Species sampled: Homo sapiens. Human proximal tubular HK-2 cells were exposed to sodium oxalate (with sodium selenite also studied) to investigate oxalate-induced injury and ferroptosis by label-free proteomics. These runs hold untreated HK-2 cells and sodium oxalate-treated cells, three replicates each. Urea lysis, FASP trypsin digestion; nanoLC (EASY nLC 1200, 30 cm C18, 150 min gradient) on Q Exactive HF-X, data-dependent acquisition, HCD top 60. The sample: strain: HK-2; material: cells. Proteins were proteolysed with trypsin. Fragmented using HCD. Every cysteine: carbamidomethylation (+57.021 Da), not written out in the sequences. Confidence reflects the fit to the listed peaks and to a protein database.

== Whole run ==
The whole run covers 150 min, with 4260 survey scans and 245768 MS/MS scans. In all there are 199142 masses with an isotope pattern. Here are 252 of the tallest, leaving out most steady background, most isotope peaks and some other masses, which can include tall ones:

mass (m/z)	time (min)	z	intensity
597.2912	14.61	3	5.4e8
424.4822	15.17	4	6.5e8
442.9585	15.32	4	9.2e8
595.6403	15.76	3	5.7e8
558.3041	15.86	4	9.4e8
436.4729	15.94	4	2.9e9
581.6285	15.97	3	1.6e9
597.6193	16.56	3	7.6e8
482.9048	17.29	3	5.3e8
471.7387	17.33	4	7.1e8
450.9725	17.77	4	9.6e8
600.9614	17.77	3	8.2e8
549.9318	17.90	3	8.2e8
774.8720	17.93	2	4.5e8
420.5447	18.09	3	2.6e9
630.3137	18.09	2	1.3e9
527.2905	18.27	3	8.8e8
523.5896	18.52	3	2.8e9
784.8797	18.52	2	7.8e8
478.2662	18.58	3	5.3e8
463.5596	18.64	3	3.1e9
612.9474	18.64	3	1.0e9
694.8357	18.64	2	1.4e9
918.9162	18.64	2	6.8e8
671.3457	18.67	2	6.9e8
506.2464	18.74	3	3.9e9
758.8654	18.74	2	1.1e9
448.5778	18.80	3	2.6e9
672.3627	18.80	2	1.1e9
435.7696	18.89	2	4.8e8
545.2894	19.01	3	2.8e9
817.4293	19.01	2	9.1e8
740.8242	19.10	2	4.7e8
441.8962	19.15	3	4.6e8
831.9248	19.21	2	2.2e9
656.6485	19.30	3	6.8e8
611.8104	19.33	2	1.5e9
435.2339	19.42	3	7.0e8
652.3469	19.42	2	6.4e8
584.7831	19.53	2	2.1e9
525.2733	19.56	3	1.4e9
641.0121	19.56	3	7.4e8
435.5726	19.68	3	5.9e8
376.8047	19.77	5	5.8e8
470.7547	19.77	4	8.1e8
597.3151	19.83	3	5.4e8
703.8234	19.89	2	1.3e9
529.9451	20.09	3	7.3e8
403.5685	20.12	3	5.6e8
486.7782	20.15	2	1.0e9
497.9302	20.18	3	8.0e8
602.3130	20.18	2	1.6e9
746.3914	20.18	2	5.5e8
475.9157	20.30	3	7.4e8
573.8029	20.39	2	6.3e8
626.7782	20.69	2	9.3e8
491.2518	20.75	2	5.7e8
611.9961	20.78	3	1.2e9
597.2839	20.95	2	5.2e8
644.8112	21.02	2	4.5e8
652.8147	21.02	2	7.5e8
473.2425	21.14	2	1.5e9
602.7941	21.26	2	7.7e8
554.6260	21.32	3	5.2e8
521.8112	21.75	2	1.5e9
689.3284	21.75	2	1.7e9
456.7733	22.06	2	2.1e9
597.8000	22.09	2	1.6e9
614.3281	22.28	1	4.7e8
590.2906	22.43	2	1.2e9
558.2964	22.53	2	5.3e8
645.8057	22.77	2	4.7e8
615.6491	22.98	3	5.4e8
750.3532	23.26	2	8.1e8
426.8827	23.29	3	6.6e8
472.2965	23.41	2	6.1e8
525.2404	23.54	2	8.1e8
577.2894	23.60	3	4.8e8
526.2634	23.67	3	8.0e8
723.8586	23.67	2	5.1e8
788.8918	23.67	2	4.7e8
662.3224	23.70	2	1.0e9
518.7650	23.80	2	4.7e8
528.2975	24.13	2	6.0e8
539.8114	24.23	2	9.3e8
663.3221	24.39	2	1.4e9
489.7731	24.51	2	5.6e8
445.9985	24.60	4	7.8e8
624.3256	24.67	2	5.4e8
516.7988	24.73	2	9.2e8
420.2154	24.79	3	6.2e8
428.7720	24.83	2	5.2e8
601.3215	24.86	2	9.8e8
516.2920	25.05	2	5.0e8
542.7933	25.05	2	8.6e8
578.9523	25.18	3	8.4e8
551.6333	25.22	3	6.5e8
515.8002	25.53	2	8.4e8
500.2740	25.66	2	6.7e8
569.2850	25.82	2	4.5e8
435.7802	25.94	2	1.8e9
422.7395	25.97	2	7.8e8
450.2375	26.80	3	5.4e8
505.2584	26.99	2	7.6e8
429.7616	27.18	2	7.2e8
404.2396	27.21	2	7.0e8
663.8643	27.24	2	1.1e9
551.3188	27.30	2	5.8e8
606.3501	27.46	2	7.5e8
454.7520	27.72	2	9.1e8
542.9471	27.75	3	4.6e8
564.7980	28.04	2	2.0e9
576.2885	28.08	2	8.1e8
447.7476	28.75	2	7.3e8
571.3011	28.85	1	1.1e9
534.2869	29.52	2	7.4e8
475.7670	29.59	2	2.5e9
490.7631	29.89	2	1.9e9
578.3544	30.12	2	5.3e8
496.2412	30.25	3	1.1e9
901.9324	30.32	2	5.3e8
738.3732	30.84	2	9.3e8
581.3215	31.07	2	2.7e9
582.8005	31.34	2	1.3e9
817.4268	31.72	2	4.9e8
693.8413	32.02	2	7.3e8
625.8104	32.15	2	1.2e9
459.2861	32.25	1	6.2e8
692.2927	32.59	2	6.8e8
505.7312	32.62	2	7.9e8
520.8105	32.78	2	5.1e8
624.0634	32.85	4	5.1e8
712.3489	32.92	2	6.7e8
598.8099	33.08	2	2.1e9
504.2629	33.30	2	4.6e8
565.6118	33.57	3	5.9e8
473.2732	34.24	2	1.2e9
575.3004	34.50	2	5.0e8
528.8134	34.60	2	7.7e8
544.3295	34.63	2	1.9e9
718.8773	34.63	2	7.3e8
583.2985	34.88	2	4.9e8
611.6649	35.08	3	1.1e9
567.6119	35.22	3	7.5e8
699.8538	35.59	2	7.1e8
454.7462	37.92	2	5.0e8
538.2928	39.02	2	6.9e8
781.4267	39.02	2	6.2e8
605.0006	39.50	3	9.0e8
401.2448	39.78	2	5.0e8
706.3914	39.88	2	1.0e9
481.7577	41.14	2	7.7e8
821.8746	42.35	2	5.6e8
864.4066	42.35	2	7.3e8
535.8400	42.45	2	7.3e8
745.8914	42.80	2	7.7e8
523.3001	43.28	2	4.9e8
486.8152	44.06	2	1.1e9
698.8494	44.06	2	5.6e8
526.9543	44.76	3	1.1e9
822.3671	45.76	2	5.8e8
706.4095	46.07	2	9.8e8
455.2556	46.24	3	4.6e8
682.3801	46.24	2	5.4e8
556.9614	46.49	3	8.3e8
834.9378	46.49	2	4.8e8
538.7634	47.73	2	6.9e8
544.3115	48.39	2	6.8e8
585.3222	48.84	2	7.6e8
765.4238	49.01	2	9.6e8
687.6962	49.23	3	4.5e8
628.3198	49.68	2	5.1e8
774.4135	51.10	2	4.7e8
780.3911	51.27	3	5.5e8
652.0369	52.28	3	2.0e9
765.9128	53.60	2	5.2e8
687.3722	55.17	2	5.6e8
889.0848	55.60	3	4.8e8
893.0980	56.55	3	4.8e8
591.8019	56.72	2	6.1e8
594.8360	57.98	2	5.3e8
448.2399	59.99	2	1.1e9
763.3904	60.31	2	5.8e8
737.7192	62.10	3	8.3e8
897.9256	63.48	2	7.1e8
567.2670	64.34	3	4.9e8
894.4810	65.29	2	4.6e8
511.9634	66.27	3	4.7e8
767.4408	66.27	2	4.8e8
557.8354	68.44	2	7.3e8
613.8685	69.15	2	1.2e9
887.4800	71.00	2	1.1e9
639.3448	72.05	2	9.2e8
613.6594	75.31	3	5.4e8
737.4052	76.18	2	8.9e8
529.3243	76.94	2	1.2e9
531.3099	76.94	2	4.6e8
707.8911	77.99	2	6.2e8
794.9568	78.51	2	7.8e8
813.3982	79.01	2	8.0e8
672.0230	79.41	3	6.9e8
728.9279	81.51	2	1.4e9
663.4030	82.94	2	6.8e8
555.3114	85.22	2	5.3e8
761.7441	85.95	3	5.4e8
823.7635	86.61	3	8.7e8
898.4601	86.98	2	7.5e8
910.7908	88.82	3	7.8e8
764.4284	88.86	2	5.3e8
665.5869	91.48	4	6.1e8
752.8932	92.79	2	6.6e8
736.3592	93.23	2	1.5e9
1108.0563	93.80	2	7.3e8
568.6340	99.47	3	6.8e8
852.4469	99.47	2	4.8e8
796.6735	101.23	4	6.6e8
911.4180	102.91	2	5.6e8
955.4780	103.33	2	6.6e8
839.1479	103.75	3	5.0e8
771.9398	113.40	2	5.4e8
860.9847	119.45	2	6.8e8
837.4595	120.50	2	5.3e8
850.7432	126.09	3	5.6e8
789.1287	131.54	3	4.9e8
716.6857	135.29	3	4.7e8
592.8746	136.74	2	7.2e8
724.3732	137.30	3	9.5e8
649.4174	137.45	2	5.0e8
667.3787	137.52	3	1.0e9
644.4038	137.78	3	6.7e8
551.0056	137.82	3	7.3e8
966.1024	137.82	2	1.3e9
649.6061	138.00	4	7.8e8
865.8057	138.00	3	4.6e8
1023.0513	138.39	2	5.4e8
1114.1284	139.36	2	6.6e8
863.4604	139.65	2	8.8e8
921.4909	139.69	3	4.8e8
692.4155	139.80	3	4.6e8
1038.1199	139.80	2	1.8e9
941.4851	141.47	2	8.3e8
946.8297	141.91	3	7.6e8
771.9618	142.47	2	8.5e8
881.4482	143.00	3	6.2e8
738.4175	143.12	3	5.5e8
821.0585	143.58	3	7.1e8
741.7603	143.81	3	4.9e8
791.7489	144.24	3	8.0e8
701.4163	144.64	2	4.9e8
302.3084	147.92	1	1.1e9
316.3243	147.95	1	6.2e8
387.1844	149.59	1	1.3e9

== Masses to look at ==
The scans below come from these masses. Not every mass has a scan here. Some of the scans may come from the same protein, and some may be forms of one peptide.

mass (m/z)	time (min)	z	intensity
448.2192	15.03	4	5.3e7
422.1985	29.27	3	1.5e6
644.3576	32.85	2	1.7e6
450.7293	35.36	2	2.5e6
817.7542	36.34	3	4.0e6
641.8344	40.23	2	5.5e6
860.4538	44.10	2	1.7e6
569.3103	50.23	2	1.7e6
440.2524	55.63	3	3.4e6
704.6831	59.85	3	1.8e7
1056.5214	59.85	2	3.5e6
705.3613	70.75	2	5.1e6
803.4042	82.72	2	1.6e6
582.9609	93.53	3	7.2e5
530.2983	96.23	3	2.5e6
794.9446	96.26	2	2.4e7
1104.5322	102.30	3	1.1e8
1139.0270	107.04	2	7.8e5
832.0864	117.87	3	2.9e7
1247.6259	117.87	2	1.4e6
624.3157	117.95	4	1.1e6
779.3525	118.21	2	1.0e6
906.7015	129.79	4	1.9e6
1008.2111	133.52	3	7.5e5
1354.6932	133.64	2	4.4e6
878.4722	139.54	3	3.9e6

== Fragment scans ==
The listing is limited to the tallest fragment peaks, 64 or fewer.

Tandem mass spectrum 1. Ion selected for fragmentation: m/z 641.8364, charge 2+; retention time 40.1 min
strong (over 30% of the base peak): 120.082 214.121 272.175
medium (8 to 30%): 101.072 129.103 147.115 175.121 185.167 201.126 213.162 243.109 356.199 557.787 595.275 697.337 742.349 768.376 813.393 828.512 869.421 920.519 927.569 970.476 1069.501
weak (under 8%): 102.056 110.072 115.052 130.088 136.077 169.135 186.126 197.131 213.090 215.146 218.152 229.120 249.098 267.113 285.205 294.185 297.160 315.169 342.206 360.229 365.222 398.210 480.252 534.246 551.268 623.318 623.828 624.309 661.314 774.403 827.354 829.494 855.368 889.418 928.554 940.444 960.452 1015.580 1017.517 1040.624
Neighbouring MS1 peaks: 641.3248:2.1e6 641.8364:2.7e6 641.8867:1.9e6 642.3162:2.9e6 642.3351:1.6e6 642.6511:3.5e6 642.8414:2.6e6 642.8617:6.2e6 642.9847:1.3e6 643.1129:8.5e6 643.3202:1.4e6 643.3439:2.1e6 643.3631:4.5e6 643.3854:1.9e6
Assignments: 175.121: y1 +R; 272.175: y2 +P; 697.337: y5 +FYD; 768.376: y6 +A; 869.421: y7 +T; 970.476: y8 +T; 115.052: b2 +GG; 214.121: b3 +V; 186.126: a3; 120.082: immonium F; 136.077: immonium Y
Plausible peptides:
1) GGVVTTAFYDPR	0.99
From: Large ribosomal subunit protein uL15m (MRPL15, Q9P015)

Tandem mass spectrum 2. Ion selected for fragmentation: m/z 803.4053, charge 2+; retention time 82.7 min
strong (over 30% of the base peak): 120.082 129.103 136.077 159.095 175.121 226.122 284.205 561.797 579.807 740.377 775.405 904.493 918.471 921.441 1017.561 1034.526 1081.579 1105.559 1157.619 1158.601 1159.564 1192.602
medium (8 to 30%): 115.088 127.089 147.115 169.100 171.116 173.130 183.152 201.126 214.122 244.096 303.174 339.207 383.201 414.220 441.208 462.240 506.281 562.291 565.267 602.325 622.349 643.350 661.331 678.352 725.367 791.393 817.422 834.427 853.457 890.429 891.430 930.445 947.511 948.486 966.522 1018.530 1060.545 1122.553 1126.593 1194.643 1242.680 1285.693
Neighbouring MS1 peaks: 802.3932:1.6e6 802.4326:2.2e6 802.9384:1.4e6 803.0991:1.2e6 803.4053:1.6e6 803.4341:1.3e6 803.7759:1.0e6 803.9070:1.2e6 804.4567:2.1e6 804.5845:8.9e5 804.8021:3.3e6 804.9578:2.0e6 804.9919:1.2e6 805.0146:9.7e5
Assignments: 175.121: y1 +R; 565.267: y4 +MQM; 678.352: y5 +L; 921.441: y7 +NE; 1034.526: y8 +I; 1105.559: y9 +A; 1192.602: y10 +S; 171.116: b2 +IG; 661.331: y5-NH3
Plausible peptides:
1) IGDQSAINELMQMR	0.90
From: Signal recognition particle subunit SRP68 (SRP68, Q9UHB9)

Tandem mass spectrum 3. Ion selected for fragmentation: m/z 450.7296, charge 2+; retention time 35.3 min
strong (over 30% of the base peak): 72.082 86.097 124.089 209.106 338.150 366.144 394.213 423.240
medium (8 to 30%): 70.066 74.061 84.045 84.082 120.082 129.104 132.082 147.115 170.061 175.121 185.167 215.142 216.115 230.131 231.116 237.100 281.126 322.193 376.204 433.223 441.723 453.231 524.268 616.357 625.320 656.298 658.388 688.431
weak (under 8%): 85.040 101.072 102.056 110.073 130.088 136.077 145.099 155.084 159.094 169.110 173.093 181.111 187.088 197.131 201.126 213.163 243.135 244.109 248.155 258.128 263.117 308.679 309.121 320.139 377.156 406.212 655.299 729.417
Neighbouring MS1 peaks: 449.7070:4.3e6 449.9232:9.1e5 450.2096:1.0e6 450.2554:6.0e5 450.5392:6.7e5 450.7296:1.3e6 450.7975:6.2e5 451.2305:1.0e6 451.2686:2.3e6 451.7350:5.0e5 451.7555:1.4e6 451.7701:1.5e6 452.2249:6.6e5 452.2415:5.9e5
Assignments: 175.121: y1 +R; 322.193: y2 +F; 453.231: y3 +M; 524.268: y4 +A; 625.320: y5 +T; 258.128: b2-H2O; 101.072: a1; 441.723: precursor-H2O^2; 74.061: immonium T; 84.045: immonium Q-NH3; 120.082: immonium F
Plausible peptides:
1) QFTAMFR	0.80
2) anything else	0.20
From: Tubulin beta chain (TUBB, P07437) (or a close relative), if the peptide is right

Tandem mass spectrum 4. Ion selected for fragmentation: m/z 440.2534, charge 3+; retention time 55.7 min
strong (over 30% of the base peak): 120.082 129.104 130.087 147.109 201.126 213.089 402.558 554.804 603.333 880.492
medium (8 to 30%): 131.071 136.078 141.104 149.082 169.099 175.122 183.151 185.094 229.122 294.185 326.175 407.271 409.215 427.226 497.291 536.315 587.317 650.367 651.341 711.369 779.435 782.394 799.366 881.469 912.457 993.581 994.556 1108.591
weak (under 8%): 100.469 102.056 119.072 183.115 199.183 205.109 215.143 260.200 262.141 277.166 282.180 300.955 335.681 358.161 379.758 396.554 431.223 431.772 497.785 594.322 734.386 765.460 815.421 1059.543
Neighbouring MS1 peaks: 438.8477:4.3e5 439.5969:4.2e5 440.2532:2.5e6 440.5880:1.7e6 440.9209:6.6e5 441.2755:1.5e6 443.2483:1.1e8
Assignments: 294.185: y2 +FK; 407.271: y3 +L; 536.315: y4 +E; 651.341: y5 +D; 779.435: y6 +K; 880.492: y7 +T; 993.581: y8 +I; 497.291: y8^2; 1108.591: y9 +D; 554.804: y9^2; 603.333: y10^2 +P; 402.558: y10^3; 326.175: b3 +LPD; 129.104: y1-H2O; 130.087: y1-NH3; 594.322: y10-H2O^2; 183.151: a2; 185.094: int. PD-CO; 201.126: int. DI-CO; 213.089: int. PD; 215.143: int. IT; 229.122: int. DI; 427.226: int. PDIT; 102.056: immonium E; 120.082: immonium F
Plausible peptides:
1) LPDITKDELFK	0.99
From: Large ribosomal subunit protein uL15m (MRPL15, Q9P015)

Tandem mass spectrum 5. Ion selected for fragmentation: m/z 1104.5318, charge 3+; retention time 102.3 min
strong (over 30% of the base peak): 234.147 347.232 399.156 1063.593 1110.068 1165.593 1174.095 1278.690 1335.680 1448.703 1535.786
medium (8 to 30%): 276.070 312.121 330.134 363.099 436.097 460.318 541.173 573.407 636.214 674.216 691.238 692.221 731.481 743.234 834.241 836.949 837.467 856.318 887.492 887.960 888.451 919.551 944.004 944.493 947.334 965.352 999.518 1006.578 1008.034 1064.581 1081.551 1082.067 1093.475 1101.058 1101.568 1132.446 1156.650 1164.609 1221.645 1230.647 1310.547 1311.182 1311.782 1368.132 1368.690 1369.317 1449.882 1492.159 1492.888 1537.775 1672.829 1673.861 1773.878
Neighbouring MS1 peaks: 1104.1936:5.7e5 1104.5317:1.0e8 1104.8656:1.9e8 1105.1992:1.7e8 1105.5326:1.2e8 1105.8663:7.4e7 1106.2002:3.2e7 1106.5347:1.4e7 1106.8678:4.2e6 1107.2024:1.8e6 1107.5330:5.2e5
Assignments: 234.147: y2 +SK; 347.232: y3 +I; 460.318: y4 +L; 573.407: y5 +L; 731.481: y7 +GT; 919.551: y9 +GM; 1006.578: y10 +S; 1063.593: y11 +G; 1164.609: y12 +T; 1221.645: y13 +G; 1278.690: y14 +G; 1335.680: y15 +G; 1535.786: y17 +SL; 836.949: y18^2 +H; 944.004: y20^2 +LT; 1008.034: y21^2 +Q; 1081.551: y22^2 +F; 1110.068: y23^2 +G; 1174.095: y24^2 +Q; 1230.647: y25^2 +L; 330.134: b3 +EAE; 692.221: b6 +SCD; 965.352: b8 +CL; 999.518: y21-NH3^2; 1101.058: y23-H2O^2; 1101.568: y23-NH3^2; 1165.593: y24-NH3^2; 312.121: b3-H2O; 399.156: b4-H2O; 674.216: b6-H2O; 834.241: b7-H2O; 947.334: b8-H2O; 1310.547: b26-H2O^2; 363.099: int. SCD; 436.097: int. CDC
Plausible peptides:
1) EAESCDCLQGFQLTHSLGGGTGSGMGTLLISK	0.75
2) EAESCDCLQGFQLTHSLGGGTGSGMGTLLLSK	0.25
The I/L forms fit the peaks equally well.
From: Tubulin beta chain (TUBB, P07437) (or a close relative)

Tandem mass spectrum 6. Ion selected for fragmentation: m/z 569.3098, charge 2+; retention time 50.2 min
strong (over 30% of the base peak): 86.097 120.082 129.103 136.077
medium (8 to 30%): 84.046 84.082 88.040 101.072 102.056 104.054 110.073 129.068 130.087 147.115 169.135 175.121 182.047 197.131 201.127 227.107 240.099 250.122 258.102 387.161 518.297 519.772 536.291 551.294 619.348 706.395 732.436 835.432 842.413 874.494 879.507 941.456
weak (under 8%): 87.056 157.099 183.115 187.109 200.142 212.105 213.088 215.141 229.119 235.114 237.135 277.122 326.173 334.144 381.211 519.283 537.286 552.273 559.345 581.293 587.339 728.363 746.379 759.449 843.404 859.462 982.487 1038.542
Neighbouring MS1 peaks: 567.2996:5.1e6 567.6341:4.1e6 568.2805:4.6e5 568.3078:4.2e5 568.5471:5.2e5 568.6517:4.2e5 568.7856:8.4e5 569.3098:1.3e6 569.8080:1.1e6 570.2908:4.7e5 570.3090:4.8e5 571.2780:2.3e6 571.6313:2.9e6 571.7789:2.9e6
Assignments: 147.115: y1 +K; 381.211: y3 +FS; 581.293: y5 +AE; 728.363: y6 +F; 842.413: y7 +N; 941.456: y8 +V; 1038.542: y9 +P; 519.772: y9^2; 197.131: b2 +VP; 129.103: y1-H2O; 130.087: y1-NH3; 169.135: a2; 84.046: immonium E-H2O; 84.082: immonium K-NH3; 87.056: immonium N; 102.056: immonium E; 120.082: immonium F
Plausible peptides:
1) VPVNFAEFSK	0.99
From: High mobility group protein B3 (HMGB3, O15347)

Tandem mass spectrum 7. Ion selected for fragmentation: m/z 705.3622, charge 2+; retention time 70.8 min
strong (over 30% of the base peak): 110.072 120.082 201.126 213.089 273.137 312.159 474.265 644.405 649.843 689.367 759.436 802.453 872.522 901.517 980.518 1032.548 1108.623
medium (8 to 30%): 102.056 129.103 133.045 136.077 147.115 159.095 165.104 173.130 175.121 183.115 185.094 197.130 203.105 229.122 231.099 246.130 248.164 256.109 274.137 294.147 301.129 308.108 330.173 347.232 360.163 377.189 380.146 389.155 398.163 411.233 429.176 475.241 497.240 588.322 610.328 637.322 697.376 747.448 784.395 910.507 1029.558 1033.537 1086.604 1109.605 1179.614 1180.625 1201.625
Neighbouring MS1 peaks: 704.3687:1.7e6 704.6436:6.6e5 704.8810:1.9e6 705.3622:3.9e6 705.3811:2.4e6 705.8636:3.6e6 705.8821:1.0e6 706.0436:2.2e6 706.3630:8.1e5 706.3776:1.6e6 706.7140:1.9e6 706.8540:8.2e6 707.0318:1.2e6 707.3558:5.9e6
Assignments: 147.115: y1 +K; 248.164: y2 +T; 347.232: y3 +V; 644.405: y6 +PSL; 759.436: y7 +D; 872.522: y8 +L; 1032.548: y9 +C; 1179.614: y10 +F; 231.099: b2 +ET; 129.103: y1-H2O; 213.089: b2-H2O; 360.163: b3-H2O; 102.056: a1; 203.105: a2; 389.155: int. CLD; 120.082: immonium F; 133.045: immonium C(cam); 1180.625: y10 iso1
Plausible peptides:
1) ETFCLDPSLVTK	0.99
From: Signal recognition particle subunit SRP68 (SRP68, Q9UHB9)

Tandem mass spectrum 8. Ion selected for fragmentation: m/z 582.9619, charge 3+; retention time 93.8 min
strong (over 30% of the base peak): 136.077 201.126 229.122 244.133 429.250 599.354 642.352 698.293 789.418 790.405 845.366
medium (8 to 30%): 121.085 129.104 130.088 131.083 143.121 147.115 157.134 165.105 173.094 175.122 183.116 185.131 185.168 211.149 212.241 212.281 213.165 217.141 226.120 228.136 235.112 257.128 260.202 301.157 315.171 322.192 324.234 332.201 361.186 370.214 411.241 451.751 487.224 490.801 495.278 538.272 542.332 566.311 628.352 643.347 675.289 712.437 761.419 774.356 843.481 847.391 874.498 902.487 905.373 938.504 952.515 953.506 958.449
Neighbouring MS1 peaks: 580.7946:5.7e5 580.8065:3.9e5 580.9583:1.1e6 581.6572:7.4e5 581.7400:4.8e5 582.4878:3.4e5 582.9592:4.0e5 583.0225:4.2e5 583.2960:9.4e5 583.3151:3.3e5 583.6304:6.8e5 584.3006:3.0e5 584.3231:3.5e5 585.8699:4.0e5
Assignments: 175.122: y1 +R; 322.192: y2 +F; 226.120: y3^2 +E; 538.272: y4 +S; 698.293: y5 +C; 845.366: y6 +F; 958.449: y7 +L; 495.278: b5; 642.352: b6 +F; 789.418: b7 +F; 902.487: b8 +L; 451.751: b8^2; 761.419: a7; 874.498: a8
Plausible peptides:
1) RPPSGFFLFCSEFR	0.99
From: High mobility group protein B3 (HMGB3, O15347)

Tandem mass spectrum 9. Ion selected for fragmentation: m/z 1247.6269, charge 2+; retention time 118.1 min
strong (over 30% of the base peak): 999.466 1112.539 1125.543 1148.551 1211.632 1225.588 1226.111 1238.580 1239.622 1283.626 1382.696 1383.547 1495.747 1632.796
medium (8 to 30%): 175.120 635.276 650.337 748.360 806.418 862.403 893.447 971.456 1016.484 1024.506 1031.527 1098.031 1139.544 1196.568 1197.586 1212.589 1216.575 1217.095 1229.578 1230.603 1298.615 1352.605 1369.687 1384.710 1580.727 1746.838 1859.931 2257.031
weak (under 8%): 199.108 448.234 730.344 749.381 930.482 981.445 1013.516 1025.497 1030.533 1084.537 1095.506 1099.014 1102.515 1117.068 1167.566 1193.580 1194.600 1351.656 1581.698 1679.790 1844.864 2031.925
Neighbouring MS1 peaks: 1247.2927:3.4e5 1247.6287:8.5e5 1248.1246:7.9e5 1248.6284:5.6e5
Assignments: 175.120: y1 +R; 448.234: y3 +CL; 650.337: y5 +TT; 806.418: y7 +GV; 893.447: y8 +S; 1024.506: y9 +M; 1125.543: y10 +T; 1196.568: y11 +A; 1283.626: y12 +S; 1382.696: y13 +V; 1495.747: y14 +L; 1632.796: y15 +H; 1746.838: y16 +N; 1859.931: y17 +L; 930.482: y17^2; 1016.484: y19^2 +GD; 1098.031: y20^2 +Y; 1148.551: y21^2 +T; 199.108: b2 +TP; 635.276: b6; 748.360: b7 +L; 862.403: b8 +N; 999.466: b9 +H; 1112.539: b10 +L; 1298.615: b12 +VS; 1369.687: b13 +A; 1844.864: b18; 1139.544: y21-H2O^2; 730.344: b7-H2O; 981.445: b9-H2O; 1095.506: b10-NH3; 1193.580: b11-H2O; 1194.600: b11-NH3; 1351.656: b13-H2O; 971.456: a9; 1084.537: a10; 1238.580: precursor-H2O^2
Plausible peptides:
1) TPTYGDLNHLVSATMSGVTTCLR	0.99
From: Tubulin beta chain (TUBB, P07437) (or a close relative)

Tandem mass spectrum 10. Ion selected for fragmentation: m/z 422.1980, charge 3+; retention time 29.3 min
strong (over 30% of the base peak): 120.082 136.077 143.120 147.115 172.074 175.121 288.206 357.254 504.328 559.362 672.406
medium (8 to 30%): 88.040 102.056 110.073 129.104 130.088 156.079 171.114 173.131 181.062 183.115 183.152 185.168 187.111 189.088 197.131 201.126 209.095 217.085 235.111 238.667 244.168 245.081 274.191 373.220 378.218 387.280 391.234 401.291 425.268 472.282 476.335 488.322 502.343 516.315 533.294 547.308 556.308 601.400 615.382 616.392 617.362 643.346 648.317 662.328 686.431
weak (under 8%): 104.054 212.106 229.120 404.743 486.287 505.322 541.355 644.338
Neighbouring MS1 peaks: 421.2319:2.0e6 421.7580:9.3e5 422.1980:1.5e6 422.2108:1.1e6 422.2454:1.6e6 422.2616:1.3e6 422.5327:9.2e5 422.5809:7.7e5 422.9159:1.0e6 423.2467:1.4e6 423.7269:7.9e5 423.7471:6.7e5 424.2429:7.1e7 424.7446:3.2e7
Assignments: 175.121: y1 +R; 425.268: y3 +LH; 556.308: y4 +M; 643.346: y5 +S; 245.081: b2 +ED; 102.056: a1; 217.085: a2; 88.040: immonium D; 104.054: immonium M; 110.073: immonium H; 136.077: immonium Y
Plausible peptides:
1) EDDVYSMLHR	0.95
From: CTD small phosphatase-like protein (CTDSPL, O15194)

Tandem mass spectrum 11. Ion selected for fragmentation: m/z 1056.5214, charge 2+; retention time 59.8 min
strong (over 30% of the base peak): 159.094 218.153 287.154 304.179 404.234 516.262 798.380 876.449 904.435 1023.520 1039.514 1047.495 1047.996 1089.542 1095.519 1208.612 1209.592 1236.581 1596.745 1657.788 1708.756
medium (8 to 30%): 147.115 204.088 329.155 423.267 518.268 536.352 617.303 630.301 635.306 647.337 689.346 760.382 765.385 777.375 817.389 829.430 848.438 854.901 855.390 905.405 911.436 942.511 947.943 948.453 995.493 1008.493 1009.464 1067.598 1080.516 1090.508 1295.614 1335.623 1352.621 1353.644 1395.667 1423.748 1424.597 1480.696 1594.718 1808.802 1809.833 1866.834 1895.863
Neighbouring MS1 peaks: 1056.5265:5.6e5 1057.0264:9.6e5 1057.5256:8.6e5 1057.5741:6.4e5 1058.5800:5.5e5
Assignments: 147.115: y1 +K; 218.153: y2 +A; 404.234: y3 +W; 518.268: y4 +N; 689.346: y6 +GN; 760.382: y7 +A; 817.389: y8 +G; 904.435: y9 +S; 1236.581: y12 +FGQ; 1335.623: y13 +V; 1596.745: y15 +NF; 1808.802: y17 +PD; 304.179: b2 +FR; 516.262: b4 +PD; 630.301: b5 +N; 777.375: b6 +F; 876.449: b7 +V; 1023.520: b8 +F; 1080.516: b9 +G; 1208.612: b10 +Q; 1295.614: b11 +S; 1352.621: b12 +G; 1480.696: b14 +AG; 1594.718: b15 +N; 1708.756: b16 +N; 854.901: b16^2; 947.943: b17^2 +W; 287.154: b2-NH3; 1047.495: precursor-H2O^2; 1047.996: precursor-NH3^2; 159.094: immonium W; 948.453: b17^2 iso1
Plausible peptides:
1) FRPDNFVFGQSGAGNNWAK	0.99
From: Tubulin beta chain (TUBB, P07437) (or a close relative)

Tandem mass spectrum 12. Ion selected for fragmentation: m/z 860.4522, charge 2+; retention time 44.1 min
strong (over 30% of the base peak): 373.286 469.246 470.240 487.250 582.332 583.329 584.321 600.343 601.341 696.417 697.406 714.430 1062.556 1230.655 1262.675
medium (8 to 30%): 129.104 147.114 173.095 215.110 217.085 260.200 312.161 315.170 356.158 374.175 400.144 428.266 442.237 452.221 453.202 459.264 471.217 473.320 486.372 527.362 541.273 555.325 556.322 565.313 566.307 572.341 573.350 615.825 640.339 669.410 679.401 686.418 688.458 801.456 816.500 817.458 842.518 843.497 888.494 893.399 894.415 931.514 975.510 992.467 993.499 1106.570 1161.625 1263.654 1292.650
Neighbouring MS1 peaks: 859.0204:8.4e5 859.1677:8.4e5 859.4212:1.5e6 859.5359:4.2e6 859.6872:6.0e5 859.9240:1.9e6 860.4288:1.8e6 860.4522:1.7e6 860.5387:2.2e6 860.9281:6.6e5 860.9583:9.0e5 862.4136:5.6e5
Assignments: 801.456: y7; 888.494: y8 +S; 1062.556: y10 +SS; 1161.625: y11 +V; 1262.675: y12 +T; 217.085: b2 +DT; 312.161: b3-H2O; 541.273: b5-H2O; 640.339: b6-H2O
Plausible peptides:
1) DTLQTVSSSPVTEISR	0.90
From: Ligand-dependent nuclear receptor-interacting factor 1 (LRIF1, Q5T3J3)

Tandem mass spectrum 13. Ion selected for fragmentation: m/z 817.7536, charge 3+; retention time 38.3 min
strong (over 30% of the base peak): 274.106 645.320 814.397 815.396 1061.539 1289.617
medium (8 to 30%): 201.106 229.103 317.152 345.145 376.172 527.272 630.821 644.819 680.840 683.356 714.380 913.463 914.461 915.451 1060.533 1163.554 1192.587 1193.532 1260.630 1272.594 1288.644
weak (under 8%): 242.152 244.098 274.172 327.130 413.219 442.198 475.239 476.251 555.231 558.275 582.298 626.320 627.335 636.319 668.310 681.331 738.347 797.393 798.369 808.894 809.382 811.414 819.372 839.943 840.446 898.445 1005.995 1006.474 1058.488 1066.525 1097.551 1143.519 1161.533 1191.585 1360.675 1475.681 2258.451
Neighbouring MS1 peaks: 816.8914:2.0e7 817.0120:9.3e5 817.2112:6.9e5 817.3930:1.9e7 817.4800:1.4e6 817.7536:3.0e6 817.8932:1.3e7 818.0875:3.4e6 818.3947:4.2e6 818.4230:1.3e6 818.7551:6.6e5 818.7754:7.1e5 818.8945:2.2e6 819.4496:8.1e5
Assignments: 1163.554: y10; 582.298: y10^2; 1260.630: y11 +P; 630.821: y11^2; 681.331: y12^2 +T; 814.397: b8; 1191.585: b11 +IYT; 1288.644: b12 +P; 627.335: y6-H2O
Plausible peptides:
1) TSQPETAVIYTPQENFEIGQAK	0.60
2) anything else	0.40
From: Transketolase-like protein 2 (TKTL2, Q9H0I9), if the peptide is right

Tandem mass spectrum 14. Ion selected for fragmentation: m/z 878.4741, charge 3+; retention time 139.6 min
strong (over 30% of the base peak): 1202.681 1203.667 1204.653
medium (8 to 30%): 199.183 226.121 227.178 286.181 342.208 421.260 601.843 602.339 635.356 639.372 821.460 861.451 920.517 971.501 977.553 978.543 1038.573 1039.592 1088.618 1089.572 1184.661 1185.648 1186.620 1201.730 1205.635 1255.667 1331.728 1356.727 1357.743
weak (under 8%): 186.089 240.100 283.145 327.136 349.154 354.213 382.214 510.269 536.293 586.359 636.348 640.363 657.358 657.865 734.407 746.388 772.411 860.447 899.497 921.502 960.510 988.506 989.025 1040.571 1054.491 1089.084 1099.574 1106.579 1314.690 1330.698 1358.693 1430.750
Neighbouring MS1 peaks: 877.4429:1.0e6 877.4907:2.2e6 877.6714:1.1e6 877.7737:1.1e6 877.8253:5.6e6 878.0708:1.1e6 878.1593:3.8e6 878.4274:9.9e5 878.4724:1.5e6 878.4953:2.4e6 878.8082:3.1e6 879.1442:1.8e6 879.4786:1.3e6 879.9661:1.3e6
Assignments: 971.501: y8; 1099.574: y9 +K; 988.506: y17^2; 240.100: b2-H2O; 327.136: b3-H2O
Plausible peptides:
1) EQSISLMSVGFLLEKPDEAVVWR	0.60
2) anything else	0.40
From: Cytosolic Fe-S cluster assembly factor NUBP2 (NUBP2, Q9Y5Y2), if the peptide is right

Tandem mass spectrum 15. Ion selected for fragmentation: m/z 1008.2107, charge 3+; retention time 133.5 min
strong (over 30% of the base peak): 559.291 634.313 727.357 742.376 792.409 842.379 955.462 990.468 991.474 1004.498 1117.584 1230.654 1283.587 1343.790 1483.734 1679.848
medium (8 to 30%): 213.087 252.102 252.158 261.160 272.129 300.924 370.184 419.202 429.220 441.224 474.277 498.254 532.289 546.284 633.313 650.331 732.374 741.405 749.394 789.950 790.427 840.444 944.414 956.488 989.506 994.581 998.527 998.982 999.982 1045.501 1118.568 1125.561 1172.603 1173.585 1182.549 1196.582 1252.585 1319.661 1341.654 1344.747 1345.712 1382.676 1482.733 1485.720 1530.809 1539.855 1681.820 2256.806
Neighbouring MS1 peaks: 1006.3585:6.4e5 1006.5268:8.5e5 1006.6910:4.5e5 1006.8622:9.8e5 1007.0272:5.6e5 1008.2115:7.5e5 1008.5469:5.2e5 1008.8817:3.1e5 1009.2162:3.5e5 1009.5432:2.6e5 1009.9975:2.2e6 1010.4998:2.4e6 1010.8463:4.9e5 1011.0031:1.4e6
Assignments: 261.160: y2 +NK; 727.357: y8; 842.379: y9 +N(+0.98); 955.462: y10 +I; 1483.734: y15; 742.376: y15^2; 1679.848: y17 +PV; 840.444: y17^2; 792.409: b8; 1004.498: b10 +PD; 1117.584: b11 +L; 559.291: b11^2; 1230.654: b12 +I; 1539.855: b15 +LPV; 419.202: b4-H2O; 532.289: b5-H2O; 474.277: int. FNVI
Plausible peptides:
1) HIADLAGNPDLILPVPAFNVIN(+0.98)GGSHAGNK	0.90
From: Beta-enolase (ENO3, P13929)

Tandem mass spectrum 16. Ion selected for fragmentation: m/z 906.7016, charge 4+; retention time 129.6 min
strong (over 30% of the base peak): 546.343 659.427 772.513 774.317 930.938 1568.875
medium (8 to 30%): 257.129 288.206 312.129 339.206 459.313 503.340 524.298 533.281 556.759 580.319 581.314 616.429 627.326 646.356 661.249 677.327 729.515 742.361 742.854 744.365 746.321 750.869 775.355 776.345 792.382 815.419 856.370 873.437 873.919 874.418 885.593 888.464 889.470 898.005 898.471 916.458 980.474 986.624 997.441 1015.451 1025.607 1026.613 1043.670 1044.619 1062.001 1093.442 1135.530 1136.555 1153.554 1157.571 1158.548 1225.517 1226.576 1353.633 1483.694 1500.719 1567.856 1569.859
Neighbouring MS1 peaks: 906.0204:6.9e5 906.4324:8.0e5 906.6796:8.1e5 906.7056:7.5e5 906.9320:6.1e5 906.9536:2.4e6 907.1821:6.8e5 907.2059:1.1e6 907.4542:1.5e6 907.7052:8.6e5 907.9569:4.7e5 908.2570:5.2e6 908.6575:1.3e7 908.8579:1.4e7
Assignments: 288.206: y2 +IR; 459.313: y3 +K(+43.01); 546.343: y4 +S; 659.427: y5 +I; 772.513: y6 +L; 885.593: y7 +L; 1043.670: y9 +GT
Plausible peptides:
1) EAESCDCLQGFQLTHSLGGGTGSGMGTLLISK(+43.01)IR	0.20
2) EAESCDCLQGFQLTHSLGGGTGSGMGTLLLSK(+43.01)IR	0.20
3) anything else	0.60
The I/L forms fit the peaks equally well.
From: Tubulin beta chain (TUBB, P07437) (or a close relative), if the peptide is right

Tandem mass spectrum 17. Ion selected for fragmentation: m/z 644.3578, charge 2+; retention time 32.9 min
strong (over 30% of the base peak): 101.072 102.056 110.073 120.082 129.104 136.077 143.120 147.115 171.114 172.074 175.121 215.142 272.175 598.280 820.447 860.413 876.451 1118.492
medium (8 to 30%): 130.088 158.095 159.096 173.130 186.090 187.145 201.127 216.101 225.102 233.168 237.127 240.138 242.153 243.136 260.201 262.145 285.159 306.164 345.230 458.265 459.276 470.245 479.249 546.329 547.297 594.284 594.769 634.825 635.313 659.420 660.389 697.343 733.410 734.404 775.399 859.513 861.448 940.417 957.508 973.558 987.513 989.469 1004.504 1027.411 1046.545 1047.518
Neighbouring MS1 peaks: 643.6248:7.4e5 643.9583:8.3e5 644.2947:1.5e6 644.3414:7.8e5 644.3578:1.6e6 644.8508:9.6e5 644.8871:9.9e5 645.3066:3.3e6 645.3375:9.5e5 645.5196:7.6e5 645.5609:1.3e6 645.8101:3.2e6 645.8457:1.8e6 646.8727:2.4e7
Assignments: 147.115: y1 +K; 260.201: y2 +L; 546.329: y5 +SAQ; 659.420: y6 +L; 973.558: y9 +NSL; 186.090: b2 +AN; 129.104: y1-H2O; 130.088: y1-NH3; 158.095: a2; 101.072: immonium Q; 102.056: immonium E
Plausible peptides:
1) ANENSLLSAQLK	0.90
From: Bifunctional heparan sulfate N-deacetylase/N-sulfotransferase 1 (NDST1, P52848)

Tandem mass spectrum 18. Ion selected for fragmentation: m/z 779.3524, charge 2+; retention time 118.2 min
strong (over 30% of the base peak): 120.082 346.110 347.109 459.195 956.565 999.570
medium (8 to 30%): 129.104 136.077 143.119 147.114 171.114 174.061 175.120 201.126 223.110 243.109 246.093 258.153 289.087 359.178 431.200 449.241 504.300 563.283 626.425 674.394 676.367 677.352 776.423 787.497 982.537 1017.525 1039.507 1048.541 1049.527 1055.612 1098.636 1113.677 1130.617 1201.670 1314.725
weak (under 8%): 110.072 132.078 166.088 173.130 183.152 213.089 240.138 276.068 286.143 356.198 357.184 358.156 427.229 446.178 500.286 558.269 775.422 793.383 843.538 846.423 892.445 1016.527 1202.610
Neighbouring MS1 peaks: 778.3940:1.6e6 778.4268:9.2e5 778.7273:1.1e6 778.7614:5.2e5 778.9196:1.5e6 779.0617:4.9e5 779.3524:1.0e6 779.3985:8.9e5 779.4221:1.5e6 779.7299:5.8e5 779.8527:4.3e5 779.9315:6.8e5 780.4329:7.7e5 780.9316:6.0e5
Assignments: no assignments
Plausible peptides: no peptide assigned

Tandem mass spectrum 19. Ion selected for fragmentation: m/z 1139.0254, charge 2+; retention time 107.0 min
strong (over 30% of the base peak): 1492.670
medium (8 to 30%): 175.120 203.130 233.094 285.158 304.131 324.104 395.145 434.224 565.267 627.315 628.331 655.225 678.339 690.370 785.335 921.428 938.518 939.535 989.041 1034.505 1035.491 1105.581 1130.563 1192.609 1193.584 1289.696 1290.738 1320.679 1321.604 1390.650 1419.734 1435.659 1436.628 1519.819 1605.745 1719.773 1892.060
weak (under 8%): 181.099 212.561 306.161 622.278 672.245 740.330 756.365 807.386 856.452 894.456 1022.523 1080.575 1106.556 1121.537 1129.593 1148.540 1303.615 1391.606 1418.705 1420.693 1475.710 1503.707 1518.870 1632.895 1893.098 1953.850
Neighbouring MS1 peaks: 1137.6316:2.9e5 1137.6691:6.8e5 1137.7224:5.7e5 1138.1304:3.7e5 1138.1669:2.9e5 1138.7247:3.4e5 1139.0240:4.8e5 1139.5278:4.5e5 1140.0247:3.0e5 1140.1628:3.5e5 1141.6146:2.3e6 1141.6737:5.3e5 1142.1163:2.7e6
Against scan 2, the neutral mass is about 671.24 Da heavier. Recurring here: scan 2's y1, y4, y5, y7 and y8.
Assignments: 175.120: y1 +R; 306.161: y2 +M; 434.224: y3 +Q; 565.267: y4 +M; 678.339: y5 +L; 807.386: y6 +E; 921.428: y7 +N; 1034.505: y8 +I; 1435.659: y12; 1492.670: y13 +G; 1605.745: y14 +I; 324.104: b2 +YC; 395.145: b3 +A; 672.245: b5 +YN; 785.335: b6 +I; 1303.615: y11-NH3; 655.225: b5-NH3; 1953.850: b17-H2O; 285.158: int. NIG
Plausible peptides:
1) YCAYNIGDQSAINELMQMR	0.99
From: Signal recognition particle subunit SRP68 (SRP68, Q9UHB9)

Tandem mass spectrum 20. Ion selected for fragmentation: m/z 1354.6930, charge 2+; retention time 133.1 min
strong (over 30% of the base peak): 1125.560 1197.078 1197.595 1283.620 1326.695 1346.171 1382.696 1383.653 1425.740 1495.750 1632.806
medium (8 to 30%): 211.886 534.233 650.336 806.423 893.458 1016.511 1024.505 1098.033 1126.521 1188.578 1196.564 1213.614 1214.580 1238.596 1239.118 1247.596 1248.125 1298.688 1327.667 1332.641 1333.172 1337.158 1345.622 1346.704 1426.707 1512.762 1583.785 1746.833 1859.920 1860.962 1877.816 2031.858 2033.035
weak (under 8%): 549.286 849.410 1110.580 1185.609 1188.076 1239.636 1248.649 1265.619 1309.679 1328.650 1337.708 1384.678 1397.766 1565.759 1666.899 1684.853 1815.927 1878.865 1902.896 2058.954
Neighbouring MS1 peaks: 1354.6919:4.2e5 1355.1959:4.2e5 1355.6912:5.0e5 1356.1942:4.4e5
Compared with scan 9, the neutral mass is about 214.13 Da heavier. Shared peaks include scan 9's y11, y12, y13, y14, y15, y16, y17 and y20^2. Moved by the same mass: that scan's b6 to 849.410 (b8 here), b12 to 1512.762 (b14 here), b13 to 1583.785 (b15 here).
Assignments: 549.286: y4; 650.336: y5 +T; 806.423: y7 +GV; 893.458: y8 +S; 1024.505: y9 +M; 1125.560: y10 +T; 1196.564: y11 +A; 1283.620: y12 +S; 1382.696: y13 +V; 1495.750: y14 +L; 1632.806: y15 +H; 1746.833: y16 +N; 1859.920: y17 +L; 1016.511: y19^2 +GD; 1098.033: y20^2 +Y; 1197.078: y22^2 +PT; 1247.596: y23^2 +T; 849.410: b8; 1425.740: b13; 1512.762: b14 +S; 1583.785: b15 +A; 1684.853: b16 +T; 1815.927: b17 +M; 1902.896: b18 +S; 1265.619: y12-H2O; 1188.076: y22-H2O^2; 1188.578: y22-NH3^2; 1238.596: y23-H2O^2; 1239.118: y23-NH3^2; 1346.171: precursor-NH3^2
Plausible peptides:
1) LTTPTYGDLNHLVSATMSGVTTCLR	0.99
From: Tubulin beta chain (TUBB, P07437) (or a close relative)

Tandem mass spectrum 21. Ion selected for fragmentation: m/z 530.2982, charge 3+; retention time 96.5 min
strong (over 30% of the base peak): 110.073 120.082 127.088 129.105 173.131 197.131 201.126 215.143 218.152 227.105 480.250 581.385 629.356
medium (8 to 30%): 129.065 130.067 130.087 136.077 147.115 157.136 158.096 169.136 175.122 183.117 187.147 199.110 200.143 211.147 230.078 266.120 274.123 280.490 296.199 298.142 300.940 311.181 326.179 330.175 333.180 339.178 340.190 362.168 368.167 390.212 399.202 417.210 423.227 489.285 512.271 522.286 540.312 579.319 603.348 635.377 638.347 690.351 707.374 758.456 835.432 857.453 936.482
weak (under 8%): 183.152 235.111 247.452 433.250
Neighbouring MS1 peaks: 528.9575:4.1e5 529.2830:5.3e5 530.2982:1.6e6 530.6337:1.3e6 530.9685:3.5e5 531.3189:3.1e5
Assignments: 147.115: y1 +K; 218.152: y2 +A; 333.180: y3 +D; 480.250: y4 +F; 579.319: y5 +V; 707.374: y6 +Q; 835.432: y7 +Q; 936.482: y8 +T; 638.347: y11^2 +PEL; 215.143: b2 +LT; 540.312: b5 +VPE; 129.105: y1-H2O; 130.087: y1-NH3; 200.143: y2-H2O; 201.126: y2-NH3; 690.351: y6-NH3; 197.131: b2-H2O; 296.199: b3-H2O; 522.286: b5-H2O; 635.377: b6-H2O; 187.147: a2; 199.110: int. PE-CO; 227.105: int. PE; 340.190: int. PEL; 120.082: immonium F
Plausible peptides:
1) LTVPELTQQVFDAK	0.99
From: Tubulin beta chain (TUBB, P07437)

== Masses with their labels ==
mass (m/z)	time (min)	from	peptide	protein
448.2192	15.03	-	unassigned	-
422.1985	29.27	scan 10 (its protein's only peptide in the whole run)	EDDVYSMLHR	CTDSPL (rests on one peptide)
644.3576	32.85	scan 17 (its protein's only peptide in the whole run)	ANENSLLSAQLK	NDST1 (rests on one peptide)
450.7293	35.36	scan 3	QFTAMFR (uncertain)	TUBB (or a close relative), if the peptide is right
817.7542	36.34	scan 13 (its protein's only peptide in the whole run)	TSQPETAVIYTPQENFEIGQAK (uncertain)	TKTL2, if the peptide is right (rests on one peptide)
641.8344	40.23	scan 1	GGVVTTAFYDPR	MRPL15
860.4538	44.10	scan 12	DTLQTVSSSPVTEISR	LRIF1
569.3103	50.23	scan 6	VPVNFAEFSK	HMGB3
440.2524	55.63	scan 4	LPDITKDELFK	MRPL15
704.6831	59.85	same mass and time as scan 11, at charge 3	FRPDNFVFGQSGAGNNWAK	TUBB (or a close relative)
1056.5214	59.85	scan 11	FRPDNFVFGQSGAGNNWAK	TUBB (or a close relative)
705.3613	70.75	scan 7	ETFCLDPSLVTK	SRP68
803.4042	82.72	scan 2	IGDQSAINELMQMR	SRP68
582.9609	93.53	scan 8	RPPSGFFLFCSEFR	HMGB3
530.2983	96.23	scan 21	LTVPELTQQVFDAK	TUBB
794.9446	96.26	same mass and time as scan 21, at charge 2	LTVPELTQQVFDAK	TUBB
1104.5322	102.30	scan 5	EAESCDCLQGFQLTHSLGGGTGSGMGTLLISK (I or L uncertain)	TUBB (or a close relative)
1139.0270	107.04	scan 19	YCAYNIGDQSAINELMQMR	SRP68
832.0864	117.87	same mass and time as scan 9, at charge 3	TPTYGDLNHLVSATMSGVTTCLR	TUBB (or a close relative)
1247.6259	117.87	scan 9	TPTYGDLNHLVSATMSGVTTCLR	TUBB (or a close relative)
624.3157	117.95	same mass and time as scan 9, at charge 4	TPTYGDLNHLVSATMSGVTTCLR	TUBB (or a close relative)
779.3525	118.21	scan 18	unassigned	-
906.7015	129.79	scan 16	EAESCDCLQGFQLTHSLGGGTGSGMGTLLISK(+43.01)IR (only a guess)	TUBB (or a close relative), if the peptide is right
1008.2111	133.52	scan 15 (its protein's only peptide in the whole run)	HIADLAGNPDLILPVPAFNVIN(+0.98)GGSHAGNK	ENO3 (rests on one peptide)
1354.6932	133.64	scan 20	LTTPTYGDLNHLVSATMSGVTTCLR	TUBB (or a close relative)
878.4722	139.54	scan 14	EQSISLMSVGFLLEKPDEAVVWR (uncertain)	NUBP2, if the peptide is right

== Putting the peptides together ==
- Scans 1 and 4: 2 peptides of Large ribosomal subunit protein uL15m (MRPL15, Q9P015). These scans cover residues 171-182 and 244-254 of its 296 residues.
- Scans 2, 7 and 19: 3 peptides of Signal recognition particle subunit SRP68 (SRP68, Q9UHB9). These scans cover residues 246-264 and 559-570 of its 627 residues.
- Scans 5, 9, 11, 20 and 21: 5 peptides of Tubulin beta chain (TUBB, P07437). These scans cover residues 85-103, 123-154, 217-241 and 284-297 of its 444 residues. 4 of the peptides could also come from a close relative. Scans 3 and 16 may belong here too.
- Scans 6 and 8: 2 peptides of High mobility group protein B3 (HMGB3, O15347). These scans cover residues 34-43 and 95-108 of its 200 residues.